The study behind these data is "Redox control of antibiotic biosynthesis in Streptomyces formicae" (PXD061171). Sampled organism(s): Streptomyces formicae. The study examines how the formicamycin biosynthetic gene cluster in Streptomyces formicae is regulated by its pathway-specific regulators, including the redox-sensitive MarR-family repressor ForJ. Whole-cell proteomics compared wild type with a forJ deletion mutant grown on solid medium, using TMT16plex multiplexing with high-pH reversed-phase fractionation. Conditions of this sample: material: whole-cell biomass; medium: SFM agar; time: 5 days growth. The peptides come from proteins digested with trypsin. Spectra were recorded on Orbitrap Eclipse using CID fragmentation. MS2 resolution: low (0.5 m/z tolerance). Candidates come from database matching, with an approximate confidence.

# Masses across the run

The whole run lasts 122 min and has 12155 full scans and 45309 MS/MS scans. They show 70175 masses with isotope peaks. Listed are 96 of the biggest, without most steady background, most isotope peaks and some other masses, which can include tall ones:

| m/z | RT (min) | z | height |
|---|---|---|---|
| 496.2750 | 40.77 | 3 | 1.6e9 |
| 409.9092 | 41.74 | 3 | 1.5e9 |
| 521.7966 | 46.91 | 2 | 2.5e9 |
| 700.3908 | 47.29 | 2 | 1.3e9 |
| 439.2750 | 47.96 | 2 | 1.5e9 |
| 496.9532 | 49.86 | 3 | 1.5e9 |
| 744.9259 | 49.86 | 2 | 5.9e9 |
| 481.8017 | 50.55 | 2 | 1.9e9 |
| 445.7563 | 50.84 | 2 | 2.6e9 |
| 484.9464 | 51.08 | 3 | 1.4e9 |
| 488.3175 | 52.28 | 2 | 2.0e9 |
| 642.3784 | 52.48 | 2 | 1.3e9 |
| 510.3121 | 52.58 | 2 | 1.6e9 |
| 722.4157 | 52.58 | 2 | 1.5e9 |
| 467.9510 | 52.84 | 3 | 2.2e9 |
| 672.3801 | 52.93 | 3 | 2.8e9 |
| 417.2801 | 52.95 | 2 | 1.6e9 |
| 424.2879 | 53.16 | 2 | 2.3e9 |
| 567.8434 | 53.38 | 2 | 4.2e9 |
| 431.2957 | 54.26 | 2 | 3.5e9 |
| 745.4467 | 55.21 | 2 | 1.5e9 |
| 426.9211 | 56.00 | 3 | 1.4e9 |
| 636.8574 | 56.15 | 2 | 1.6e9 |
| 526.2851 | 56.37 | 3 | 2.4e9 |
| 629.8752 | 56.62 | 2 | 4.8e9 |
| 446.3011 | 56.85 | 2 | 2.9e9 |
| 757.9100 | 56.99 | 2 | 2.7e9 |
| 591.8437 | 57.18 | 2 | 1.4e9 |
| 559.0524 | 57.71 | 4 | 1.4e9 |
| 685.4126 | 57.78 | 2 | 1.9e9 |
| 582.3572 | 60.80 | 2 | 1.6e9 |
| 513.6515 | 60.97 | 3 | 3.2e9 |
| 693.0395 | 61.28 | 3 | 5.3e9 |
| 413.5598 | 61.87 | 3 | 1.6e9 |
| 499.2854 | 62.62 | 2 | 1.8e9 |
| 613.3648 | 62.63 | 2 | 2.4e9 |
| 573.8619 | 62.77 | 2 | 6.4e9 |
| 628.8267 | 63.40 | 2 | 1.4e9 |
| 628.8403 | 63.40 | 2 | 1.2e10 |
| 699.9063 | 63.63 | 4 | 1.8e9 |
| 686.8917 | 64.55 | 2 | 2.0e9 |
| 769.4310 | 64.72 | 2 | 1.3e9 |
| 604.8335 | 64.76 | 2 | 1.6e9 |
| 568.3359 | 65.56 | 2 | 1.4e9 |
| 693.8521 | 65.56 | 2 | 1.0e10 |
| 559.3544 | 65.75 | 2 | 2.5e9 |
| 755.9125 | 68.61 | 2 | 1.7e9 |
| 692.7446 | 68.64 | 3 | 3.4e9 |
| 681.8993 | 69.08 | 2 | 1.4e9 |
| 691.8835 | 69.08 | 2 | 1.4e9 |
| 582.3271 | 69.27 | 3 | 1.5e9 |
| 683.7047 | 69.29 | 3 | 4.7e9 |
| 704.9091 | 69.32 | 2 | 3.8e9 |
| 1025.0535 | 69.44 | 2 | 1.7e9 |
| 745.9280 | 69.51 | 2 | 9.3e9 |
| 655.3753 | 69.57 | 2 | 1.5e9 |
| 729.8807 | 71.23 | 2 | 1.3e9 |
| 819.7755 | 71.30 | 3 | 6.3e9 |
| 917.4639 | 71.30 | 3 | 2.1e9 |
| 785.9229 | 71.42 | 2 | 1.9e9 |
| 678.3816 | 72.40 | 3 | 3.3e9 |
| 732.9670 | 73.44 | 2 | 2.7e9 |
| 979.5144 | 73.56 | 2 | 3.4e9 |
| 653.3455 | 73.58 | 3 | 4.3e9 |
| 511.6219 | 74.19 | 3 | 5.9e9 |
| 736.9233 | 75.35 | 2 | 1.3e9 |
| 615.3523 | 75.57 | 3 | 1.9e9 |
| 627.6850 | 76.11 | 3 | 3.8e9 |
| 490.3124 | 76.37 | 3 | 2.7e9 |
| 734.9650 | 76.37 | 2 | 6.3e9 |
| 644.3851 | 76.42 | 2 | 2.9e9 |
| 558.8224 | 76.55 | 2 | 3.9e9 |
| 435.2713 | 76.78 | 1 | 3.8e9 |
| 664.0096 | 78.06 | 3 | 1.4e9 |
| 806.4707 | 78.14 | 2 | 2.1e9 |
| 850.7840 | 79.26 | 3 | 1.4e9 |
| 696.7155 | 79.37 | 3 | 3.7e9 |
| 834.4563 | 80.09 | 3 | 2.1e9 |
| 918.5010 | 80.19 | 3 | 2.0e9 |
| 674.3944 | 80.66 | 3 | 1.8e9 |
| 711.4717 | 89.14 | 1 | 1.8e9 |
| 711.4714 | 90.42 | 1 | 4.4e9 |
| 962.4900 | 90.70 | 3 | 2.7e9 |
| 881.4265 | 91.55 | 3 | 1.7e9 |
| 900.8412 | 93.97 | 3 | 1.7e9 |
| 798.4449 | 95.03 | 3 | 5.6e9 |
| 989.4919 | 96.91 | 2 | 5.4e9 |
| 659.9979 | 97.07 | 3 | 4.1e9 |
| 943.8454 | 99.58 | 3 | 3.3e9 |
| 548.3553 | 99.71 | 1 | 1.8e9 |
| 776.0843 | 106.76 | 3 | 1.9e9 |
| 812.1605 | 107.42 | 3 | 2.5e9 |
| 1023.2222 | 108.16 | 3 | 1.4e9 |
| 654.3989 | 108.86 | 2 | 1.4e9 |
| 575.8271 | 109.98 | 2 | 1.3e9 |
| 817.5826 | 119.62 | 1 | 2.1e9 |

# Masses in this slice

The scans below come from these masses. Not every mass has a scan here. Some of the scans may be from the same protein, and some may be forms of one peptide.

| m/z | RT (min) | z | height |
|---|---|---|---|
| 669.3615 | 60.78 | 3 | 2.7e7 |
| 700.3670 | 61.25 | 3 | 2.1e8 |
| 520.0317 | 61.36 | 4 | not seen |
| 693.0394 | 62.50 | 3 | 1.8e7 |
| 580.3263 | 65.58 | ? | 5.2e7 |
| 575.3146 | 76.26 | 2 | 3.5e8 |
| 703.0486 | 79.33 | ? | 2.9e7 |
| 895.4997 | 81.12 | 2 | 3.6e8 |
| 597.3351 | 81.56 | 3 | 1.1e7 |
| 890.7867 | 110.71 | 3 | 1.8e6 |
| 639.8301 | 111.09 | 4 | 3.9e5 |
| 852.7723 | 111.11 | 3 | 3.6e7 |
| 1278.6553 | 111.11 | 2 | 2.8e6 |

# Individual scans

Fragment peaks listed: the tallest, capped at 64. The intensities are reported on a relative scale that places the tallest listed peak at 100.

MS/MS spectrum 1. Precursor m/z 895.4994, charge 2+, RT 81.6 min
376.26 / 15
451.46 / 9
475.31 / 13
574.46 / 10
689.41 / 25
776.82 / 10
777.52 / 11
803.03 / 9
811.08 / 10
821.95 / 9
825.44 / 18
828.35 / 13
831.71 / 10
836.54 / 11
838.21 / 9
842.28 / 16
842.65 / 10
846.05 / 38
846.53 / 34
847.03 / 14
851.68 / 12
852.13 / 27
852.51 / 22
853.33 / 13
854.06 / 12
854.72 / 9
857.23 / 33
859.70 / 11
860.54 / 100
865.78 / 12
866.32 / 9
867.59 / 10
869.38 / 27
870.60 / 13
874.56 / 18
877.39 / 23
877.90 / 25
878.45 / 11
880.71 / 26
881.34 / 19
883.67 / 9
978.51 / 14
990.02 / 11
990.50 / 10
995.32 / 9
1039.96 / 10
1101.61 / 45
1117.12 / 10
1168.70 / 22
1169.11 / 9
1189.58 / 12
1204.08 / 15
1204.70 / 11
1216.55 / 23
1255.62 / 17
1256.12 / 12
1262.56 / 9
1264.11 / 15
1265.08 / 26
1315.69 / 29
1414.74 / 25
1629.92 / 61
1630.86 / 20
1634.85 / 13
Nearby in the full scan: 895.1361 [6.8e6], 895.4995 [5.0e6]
Peaks accounted for: y11 at 1101.61 | y12 +D at 1216.55 | y13 +V at 1315.69 | y14 +V at 1414.74 | b1 +(+304.21)-A at 376.26 | b2 +V at 475.31 | b3 +V at 574.46 | b4 +D at 689.41 | b9 at 1189.58 | y9-17 at 825.44
Possible sequences:
1. (+304.21)-AVVDC(+57.02)VGALAAGNLR (favoured)

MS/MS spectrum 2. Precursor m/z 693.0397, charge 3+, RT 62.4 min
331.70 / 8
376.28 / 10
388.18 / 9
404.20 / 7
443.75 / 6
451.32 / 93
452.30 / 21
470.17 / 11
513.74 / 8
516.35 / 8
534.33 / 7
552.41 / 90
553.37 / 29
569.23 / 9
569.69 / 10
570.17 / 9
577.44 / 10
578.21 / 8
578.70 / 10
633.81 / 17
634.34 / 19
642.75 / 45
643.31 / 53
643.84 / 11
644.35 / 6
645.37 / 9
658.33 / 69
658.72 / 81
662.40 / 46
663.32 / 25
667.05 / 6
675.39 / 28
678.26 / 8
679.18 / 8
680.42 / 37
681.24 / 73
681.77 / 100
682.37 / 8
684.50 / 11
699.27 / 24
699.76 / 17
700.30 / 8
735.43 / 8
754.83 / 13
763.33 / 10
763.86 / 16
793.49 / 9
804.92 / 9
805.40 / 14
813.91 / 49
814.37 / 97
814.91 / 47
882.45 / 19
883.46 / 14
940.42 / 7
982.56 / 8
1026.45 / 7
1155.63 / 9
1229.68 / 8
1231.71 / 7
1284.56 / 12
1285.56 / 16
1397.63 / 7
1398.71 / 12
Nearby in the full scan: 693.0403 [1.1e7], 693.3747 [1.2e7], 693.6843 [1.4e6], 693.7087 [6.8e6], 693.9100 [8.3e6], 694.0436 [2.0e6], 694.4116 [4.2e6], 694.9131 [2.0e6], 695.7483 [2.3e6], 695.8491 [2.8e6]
Peaks accounted for: y1 +K(+304.21) at 451.32 | y2 +T at 552.41 | y3 +Q at 680.42 | y4 +L at 793.49 | b1 +(+304.21)-A at 376.28 | b4 +GGS at 577.44 | b5 +T at 678.26 | b6 +G at 735.43 | b7 +F at 882.45 | b8^2 +G at 470.17 | b9 +S at 1026.45 | b9^2 at 513.74 | b10 +E at 1155.63 | b10^2 at 578.70 | b11 +E at 1284.56 | b11^2 at 642.75 | b12 +L at 1397.63 | b12^2 at 699.27 | b13^2 +Q at 763.86 | b14^2 +T at 814.37 | y2-18 at 534.33 | b11-18^2 at 633.81 | b14-18^2 at 804.92 | y1 M+1 at 452.30 | y2 M+1 at 553.37
Possible sequences:
1. (+304.21)-AGGSTGFGSEELQTK(+304.21) (secure)

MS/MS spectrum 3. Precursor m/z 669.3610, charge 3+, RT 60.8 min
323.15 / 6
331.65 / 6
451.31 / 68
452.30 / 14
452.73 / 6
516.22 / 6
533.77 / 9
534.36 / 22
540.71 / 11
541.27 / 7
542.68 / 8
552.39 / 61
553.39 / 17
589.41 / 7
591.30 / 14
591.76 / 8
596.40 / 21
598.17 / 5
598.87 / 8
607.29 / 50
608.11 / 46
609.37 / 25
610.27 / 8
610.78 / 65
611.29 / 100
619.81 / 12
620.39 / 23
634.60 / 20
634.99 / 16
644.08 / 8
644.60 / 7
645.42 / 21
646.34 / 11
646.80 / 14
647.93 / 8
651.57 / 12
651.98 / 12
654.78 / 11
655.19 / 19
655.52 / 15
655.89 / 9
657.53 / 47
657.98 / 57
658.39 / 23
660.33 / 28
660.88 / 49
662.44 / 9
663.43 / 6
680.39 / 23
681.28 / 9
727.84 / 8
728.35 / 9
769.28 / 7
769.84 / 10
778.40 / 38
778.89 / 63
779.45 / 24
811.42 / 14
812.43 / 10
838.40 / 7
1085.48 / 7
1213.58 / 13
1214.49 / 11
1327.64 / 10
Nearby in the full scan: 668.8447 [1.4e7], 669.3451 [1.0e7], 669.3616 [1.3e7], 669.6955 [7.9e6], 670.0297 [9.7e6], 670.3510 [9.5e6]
Relative to scan 2, the neutral mass is about 71.04 Da lighter. Recurring here: scan 2's y1, y2 and y3. Shifted by that mass, divided by the ion's charge: that scan's b7 to 811.42 (b6 here), b11 to 1213.58 (b10 here), b13^2 to 728.35 (b12^2 here), b14^2 to 778.40 (b13^2 here).
Peaks accounted for: y1 +K(+304.21) at 451.31 | y2 +T at 552.39 | y3 +Q at 680.39 | b6 at 811.42 | b9^2 +GSE at 542.68 | b10 +E at 1213.58 | b12^2 +LQ at 728.35 | b13^2 +T at 778.40 | y3-18 at 662.44 | b9-18^2 at 533.77 | b11-18^2 at 654.78 | b13-18^2 at 769.28 | b4 or b10^2 at 607.29 | y1 M+1 at 452.30 | y2 M+1 at 553.39 | y3 M+1 at 681.28 | b6 M+1 at 812.43 | b10 M+1 at 1214.49
Possible sequences:
1. (+304.21)-GGSTGFGSEELQTK(+304.21) (probable)

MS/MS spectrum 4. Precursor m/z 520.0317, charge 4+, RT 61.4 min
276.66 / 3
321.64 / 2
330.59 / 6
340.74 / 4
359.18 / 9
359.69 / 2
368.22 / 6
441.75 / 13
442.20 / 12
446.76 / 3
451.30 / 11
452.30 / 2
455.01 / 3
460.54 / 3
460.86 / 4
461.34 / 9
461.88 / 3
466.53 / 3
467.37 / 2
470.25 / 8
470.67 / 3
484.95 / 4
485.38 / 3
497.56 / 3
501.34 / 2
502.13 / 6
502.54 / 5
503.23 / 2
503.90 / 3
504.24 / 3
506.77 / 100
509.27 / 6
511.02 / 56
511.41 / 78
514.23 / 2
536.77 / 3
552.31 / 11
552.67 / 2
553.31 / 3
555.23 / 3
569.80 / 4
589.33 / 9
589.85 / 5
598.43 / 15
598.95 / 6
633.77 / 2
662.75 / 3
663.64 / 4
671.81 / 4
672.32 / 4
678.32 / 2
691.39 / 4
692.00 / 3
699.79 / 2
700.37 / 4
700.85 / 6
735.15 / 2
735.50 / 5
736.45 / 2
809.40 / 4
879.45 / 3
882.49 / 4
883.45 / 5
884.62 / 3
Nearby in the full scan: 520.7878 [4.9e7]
Same neutral mass as scan 2, in a different charge state. Recurring here: scan 2's b5, b6, b7, y1 and y2.
Peaks accounted for: y1 +K(+304.21) at 451.30 | y2 +T at 552.31 | y8^2 at 598.43 | b5 at 678.32 | b6 +G at 735.50 | b7 +F at 882.49 | b7^2 at 441.75 | y8-18^2 at 589.33 | b8-18^2 at 461.34 | y1 M+1 at 452.30 | b6 M+1 at 736.45
Possible sequences:
1. (+304.21)-AGGSTGFGSEELQTK(+304.21) (probable)

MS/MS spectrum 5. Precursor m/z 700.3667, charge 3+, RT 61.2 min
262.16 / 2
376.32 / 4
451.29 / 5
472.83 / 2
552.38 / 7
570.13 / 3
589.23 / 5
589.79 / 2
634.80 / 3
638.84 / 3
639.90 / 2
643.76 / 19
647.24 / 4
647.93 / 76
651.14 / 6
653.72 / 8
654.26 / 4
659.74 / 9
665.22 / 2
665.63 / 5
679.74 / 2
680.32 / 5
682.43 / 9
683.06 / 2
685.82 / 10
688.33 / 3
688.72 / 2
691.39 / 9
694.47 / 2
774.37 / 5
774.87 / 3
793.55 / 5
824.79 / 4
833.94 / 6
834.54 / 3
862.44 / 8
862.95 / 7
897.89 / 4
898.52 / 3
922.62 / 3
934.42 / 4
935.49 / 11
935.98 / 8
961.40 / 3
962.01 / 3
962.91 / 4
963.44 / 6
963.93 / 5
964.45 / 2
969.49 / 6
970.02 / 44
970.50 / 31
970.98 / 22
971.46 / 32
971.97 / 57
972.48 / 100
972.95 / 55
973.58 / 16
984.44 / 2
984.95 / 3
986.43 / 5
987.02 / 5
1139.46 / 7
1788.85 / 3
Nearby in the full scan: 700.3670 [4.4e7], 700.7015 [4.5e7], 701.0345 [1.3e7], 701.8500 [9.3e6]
Peaks accounted for: -
Possible sequences: unidentified

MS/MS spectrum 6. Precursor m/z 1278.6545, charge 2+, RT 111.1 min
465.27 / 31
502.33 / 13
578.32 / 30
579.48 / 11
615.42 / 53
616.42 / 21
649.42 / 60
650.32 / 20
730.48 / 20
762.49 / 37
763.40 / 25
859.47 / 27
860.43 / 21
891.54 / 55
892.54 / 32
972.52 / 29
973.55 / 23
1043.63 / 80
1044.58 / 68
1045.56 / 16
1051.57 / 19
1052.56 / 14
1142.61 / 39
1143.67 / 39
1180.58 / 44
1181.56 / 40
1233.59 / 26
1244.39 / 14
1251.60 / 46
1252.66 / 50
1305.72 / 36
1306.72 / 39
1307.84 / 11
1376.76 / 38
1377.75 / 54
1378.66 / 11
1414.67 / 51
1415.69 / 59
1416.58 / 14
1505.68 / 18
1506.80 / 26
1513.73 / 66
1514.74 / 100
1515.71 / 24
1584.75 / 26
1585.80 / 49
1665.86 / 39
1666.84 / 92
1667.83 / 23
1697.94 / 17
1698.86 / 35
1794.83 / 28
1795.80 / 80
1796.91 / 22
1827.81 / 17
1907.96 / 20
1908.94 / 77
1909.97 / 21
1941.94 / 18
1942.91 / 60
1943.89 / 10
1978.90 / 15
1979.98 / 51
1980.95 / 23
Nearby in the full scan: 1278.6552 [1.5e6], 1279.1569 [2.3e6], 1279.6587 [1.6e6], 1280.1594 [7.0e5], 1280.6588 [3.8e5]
Peaks accounted for: y4 at 502.33 | y5 +I at 615.42 | y6 +D at 730.48 | y7 +E at 859.47 | y8 +I at 972.52 | y9 +A at 1043.63 | y10 +V at 1142.61 | y11 +Y at 1305.72 | y12 +A at 1376.76 | y13 +E at 1505.68 | y14 +C(+57.02) at 1665.86 | y15 +E at 1794.83 | y16 +L at 1907.96 | y17 +A at 1978.90 | b1 +(+304.21)-C(+57.02) at 465.27 | b2 +L at 578.32 | b3 +A at 649.42 | b4 +L at 762.49 | b5 +E at 891.54 | b6 +C(+57.02) at 1051.57 | b7 +E at 1180.58 | b8 +A at 1251.60 | b9 +Y at 1414.67 | b10 +V at 1513.73 | b11 +A at 1584.75 | b12 +I at 1697.94 | b14 +ED at 1941.94 | b8-18 at 1233.59 | b2 M+1 at 579.48 | y5 M+1 at 616.42 | b3 M+1 at 650.32 | b5 M+1 at 892.54 | y8 M+1 at 973.55 | y9 M+1 at 1044.58 | b6 M+1 at 1052.56 | b7 M+1 at 1181.56
Possible sequences:
1. (+304.21)-C(+57.02)LALEC(+57.02)EAYVAIEDIVIDR (secure)

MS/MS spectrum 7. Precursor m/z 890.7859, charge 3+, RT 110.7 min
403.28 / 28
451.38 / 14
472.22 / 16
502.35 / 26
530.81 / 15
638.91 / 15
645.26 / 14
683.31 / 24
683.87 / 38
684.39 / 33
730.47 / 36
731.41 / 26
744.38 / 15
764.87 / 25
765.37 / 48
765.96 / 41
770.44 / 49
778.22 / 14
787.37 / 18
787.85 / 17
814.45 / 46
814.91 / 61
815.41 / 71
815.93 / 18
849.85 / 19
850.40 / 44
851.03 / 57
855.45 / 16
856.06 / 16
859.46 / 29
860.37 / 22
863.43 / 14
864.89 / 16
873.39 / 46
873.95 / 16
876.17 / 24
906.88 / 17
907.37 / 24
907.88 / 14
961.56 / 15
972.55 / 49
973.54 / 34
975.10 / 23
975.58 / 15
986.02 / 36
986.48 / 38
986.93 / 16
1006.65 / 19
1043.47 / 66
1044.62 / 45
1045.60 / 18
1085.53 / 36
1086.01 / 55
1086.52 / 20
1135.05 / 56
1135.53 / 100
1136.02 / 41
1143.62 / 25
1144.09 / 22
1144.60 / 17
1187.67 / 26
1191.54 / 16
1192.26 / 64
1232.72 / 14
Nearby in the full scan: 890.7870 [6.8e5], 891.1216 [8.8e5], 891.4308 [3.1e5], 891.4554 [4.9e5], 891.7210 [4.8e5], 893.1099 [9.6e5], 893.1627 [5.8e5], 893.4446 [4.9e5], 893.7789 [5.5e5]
Compared with scan 6, this peptide measures about 114.04 Da heavier. Recurring here: scan 6's y4, y6, y7, y8 and y9.
Peaks accounted for: y3 +IDR at 403.28 | y4 +V at 502.35 | y6 +DI at 730.47 | y7 +E at 859.46 | y8 +I at 972.55 | y9 +A at 1043.47 | b10^2 at 764.87 | b11^2 +V at 814.45 | b12^2 +A at 850.40 | b13^2 +I at 906.88 | b16^2 +EDI at 1085.53 | b17^2 +V at 1135.05 | b18^2 +I at 1191.54 | y8 M+1 at 973.54 | y9 M+1 at 1044.62
Possible sequences:
1. (+304.21)-NC(+57.02)LALEC(+57.02)EAYVAIEDIVIDR (probable)

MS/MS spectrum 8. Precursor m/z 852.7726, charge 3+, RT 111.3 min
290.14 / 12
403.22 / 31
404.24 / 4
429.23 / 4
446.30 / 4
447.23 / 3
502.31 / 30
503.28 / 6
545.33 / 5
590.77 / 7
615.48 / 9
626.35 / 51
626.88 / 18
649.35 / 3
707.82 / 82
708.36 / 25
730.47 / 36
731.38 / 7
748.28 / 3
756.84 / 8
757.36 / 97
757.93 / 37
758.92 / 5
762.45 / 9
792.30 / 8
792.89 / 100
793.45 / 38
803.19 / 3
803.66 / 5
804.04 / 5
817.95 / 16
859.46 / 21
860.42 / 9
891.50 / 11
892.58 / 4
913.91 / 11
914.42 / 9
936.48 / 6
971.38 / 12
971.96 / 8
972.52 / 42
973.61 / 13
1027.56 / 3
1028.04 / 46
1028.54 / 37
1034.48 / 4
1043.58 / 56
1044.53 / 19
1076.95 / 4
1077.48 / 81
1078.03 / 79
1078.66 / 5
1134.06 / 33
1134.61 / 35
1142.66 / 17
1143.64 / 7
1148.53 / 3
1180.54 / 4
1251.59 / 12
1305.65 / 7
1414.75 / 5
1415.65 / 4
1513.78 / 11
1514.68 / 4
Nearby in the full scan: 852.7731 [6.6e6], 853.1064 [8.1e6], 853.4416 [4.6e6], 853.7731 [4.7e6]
Same neutral mass as scan 6, at another charge and at about the same time. The peaks in common include scan 6's y4, y5, y6, y7, y8, y9, y10 and y11.
Peaks accounted for: y2 +DR at 290.14 | y3 +I at 403.22 | y4 +V at 502.31 | y5 +I at 615.48 | y6 +D at 730.47 | y7 +E at 859.46 | y8 +I at 972.52 | y9 +A at 1043.58 | y10 +V at 1142.66 | y11 +Y at 1305.65 | b3 +(+304.21)-C(+57.02)LA at 649.35 | b4 +L at 762.45 | b5 +E at 891.50 | b5^2 at 446.30 | b7 +C(+57.02)E at 1180.54 | b7^2 at 590.77 | b8 +A at 1251.59 | b8^2 at 626.35 | b9 +Y at 1414.75 | b9^2 at 707.82 | b10 +V at 1513.78 | b10^2 at 757.36 | b11^2 +A at 792.89 | b13^2 +IE at 913.91 | b14^2 +D at 971.38 | b15^2 +I at 1028.04 | b16^2 +V at 1077.48 | b17^2 +I at 1134.06 | b10-18^2 at 748.28 | y3 M+1 at 404.24 | y4 M+1 at 503.28 | y6 M+1 at 731.38 | y7 M+1 at 860.42 | b5 M+1 at 892.58 | y8 M+1 at 973.61 | y9 M+1 at 1044.53 | y10 M+1 at 1143.64 | b9 M+1 at 1415.65 | b10 M+1 at 1514.68
Possible sequences:
1. (+304.21)-C(+57.02)LALEC(+57.02)EAYVAIEDIVIDR (secure)

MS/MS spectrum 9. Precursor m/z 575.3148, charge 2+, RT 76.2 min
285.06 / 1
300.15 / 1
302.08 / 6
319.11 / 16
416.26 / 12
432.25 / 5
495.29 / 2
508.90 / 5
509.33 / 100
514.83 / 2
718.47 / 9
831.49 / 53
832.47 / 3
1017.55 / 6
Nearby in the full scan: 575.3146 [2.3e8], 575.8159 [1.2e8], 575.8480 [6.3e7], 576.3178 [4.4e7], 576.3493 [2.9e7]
Peaks accounted for: y2 +WN at 319.11 | y3 +L at 432.25 | b4 at 718.47 | b5 +L at 831.49 | b6 +W at 1017.55 | y2-17 at 302.08 | b5 M+1 at 832.47
Possible sequences:
1. (+304.21)-GDQILWN (secure)

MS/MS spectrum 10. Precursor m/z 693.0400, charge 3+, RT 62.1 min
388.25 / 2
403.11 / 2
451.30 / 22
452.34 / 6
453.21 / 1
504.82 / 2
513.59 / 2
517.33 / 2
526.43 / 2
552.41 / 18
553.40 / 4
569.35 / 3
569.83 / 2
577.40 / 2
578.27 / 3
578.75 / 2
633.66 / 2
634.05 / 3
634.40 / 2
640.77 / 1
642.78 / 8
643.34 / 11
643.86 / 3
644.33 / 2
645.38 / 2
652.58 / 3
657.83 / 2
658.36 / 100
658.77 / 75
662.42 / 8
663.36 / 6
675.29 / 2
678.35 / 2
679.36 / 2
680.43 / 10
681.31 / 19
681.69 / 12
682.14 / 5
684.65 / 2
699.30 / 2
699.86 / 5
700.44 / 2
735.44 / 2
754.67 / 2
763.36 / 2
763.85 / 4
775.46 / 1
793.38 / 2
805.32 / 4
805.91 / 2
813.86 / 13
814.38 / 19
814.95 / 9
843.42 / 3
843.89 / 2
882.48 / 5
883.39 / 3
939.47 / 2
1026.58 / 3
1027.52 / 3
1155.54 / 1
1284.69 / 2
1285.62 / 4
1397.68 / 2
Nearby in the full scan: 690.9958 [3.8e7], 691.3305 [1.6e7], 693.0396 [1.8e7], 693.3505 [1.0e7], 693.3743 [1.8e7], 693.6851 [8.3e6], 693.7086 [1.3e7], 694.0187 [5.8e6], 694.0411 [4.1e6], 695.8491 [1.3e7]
The same neutral mass as scan 4, in a different charge state. Shared peaks include that scan's b6, b7, y1 and y2.
Peaks accounted for: y1 +K(+304.21) at 451.30 | y2 +T at 552.41 | y3 +Q at 680.43 | b6 at 735.44 | b7 +F at 882.48 | b8 +G at 939.47 | b9 +S at 1026.58 | b10 +E at 1155.54 | b10^2 at 578.27 | b11 +E at 1284.69 | b11^2 at 642.78 | b12 +L at 1397.68 | y3-18 at 662.42 | b10-18^2 at 569.35 | b11-18^2 at 634.05 | b14^2 or y13-18^2 at 813.86 | y1 M+1 at 452.34 | y2 M+1 at 553.40 | b7 M+1 at 883.39
Possible sequences:
1. (+304.21)-AGGSTGFGSEELQTK(+304.21) (secure)

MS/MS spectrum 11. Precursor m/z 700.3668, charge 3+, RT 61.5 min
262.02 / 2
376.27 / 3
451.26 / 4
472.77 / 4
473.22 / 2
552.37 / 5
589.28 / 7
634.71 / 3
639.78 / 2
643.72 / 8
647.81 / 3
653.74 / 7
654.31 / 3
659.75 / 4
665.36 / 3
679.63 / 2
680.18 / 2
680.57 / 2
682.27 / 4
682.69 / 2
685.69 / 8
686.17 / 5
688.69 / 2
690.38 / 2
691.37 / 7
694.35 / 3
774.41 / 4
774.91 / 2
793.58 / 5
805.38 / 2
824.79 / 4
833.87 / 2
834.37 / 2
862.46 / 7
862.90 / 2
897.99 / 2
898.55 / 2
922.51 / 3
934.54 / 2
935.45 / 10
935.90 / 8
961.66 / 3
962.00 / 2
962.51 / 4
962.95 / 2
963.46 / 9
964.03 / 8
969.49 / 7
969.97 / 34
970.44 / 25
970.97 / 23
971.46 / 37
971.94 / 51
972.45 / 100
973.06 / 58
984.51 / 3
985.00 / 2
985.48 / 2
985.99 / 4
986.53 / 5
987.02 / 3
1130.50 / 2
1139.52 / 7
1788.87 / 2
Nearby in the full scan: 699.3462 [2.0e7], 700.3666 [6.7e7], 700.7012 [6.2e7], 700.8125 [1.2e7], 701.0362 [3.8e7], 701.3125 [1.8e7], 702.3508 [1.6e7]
Peaks accounted for: -
Possible sequences: no peptide assigned

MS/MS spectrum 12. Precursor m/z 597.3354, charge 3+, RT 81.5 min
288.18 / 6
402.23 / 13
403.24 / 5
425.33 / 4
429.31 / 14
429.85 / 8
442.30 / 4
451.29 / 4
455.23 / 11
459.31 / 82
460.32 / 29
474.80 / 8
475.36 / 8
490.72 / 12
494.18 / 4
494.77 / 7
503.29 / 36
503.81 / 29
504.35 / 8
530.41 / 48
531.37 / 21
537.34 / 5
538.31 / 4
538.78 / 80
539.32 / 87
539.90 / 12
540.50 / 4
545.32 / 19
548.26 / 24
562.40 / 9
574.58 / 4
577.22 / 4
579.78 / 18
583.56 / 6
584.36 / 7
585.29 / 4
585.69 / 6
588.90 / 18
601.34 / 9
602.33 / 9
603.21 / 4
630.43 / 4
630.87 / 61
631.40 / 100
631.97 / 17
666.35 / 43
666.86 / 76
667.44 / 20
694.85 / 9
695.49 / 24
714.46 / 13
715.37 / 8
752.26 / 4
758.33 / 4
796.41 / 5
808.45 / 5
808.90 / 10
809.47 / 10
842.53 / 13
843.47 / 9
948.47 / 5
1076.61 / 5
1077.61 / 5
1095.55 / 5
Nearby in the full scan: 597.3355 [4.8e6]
Peaks accounted for: y2 +LR at 288.18 | y3 +N at 402.23 | y4 +G at 459.31 | y5 +A at 530.41 | y6 +A at 601.34 | y7 +L at 714.46 | y9 +GA at 842.53 | b2 +(+304.21)-AV at 475.36 | b6 at 948.47 | b7^2 +G at 503.29 | b8 +A at 1076.61 | b8^2 at 538.78 | b10^2 +LA at 630.87 | b11^2 +A at 666.86 | b12^2 +G at 694.85 | b14^2 +NL at 808.90 | y4-17 at 442.30 | y6-17 at 584.36 | y3 M+1 at 403.24 | y4 M+1 at 460.32 | y5 M+1 at 531.37 | y7 M+1 at 715.37 | y9 M+1 at 843.47 | b8 M+1 at 1077.61
Possible sequences:
1. (+304.21)-AVVDC(+57.02)VGALAAGNLR (probable)

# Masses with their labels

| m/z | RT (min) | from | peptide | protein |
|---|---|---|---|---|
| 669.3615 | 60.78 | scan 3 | (+304.21)-GGSTGFGSEELQTK(+304.21) | Uncharacterized protein (A0A291QIL1) |
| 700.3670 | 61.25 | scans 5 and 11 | no label | - |
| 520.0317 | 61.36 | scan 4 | (+304.21)-AGGSTGFGSEELQTK(+304.21) | Uncharacterized protein (A0A291QIL1) |
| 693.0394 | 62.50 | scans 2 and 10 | (+304.21)-AGGSTGFGSEELQTK(+304.21) | Uncharacterized protein (A0A291QIL1) |
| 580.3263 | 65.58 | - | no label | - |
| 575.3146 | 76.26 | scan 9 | (+304.21)-GDQILWN | Uncharacterized protein (A0A291QIL1) |
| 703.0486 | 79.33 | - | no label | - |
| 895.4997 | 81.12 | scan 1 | (+304.21)-AVVDC(+57.02)VGALAAGNLR (uncertain) | Uncharacterized protein (A0A291QIL1), if the peptide is right |
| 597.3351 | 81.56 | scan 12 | (+304.21)-AVVDC(+57.02)VGALAAGNLR | Uncharacterized protein (A0A291QIL1) |
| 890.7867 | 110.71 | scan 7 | (+304.21)-NC(+57.02)LALEC(+57.02)EAYVAIEDIVIDR | Uncharacterized protein (A0A291QIL1) |
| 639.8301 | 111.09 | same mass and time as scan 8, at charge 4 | (+304.21)-C(+57.02)LALEC(+57.02)EAYVAIEDIVIDR | Uncharacterized protein (A0A291QIL1) |
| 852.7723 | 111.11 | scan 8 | (+304.21)-C(+57.02)LALEC(+57.02)EAYVAIEDIVIDR | Uncharacterized protein (A0A291QIL1) |
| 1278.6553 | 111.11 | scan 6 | (+304.21)-C(+57.02)LALEC(+57.02)EAYVAIEDIVIDR | Uncharacterized protein (A0A291QIL1) |

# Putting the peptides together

- Scans 2, 3, 4, 6, 7, 8, 9, 10 and 12: 6 peptides of Uncharacterized protein (KY5_6404c, A0A291QIL1). These scans cover residues 19-33, 44-58 and 62-87 of its 142 residues. Scan 1 may belong here too.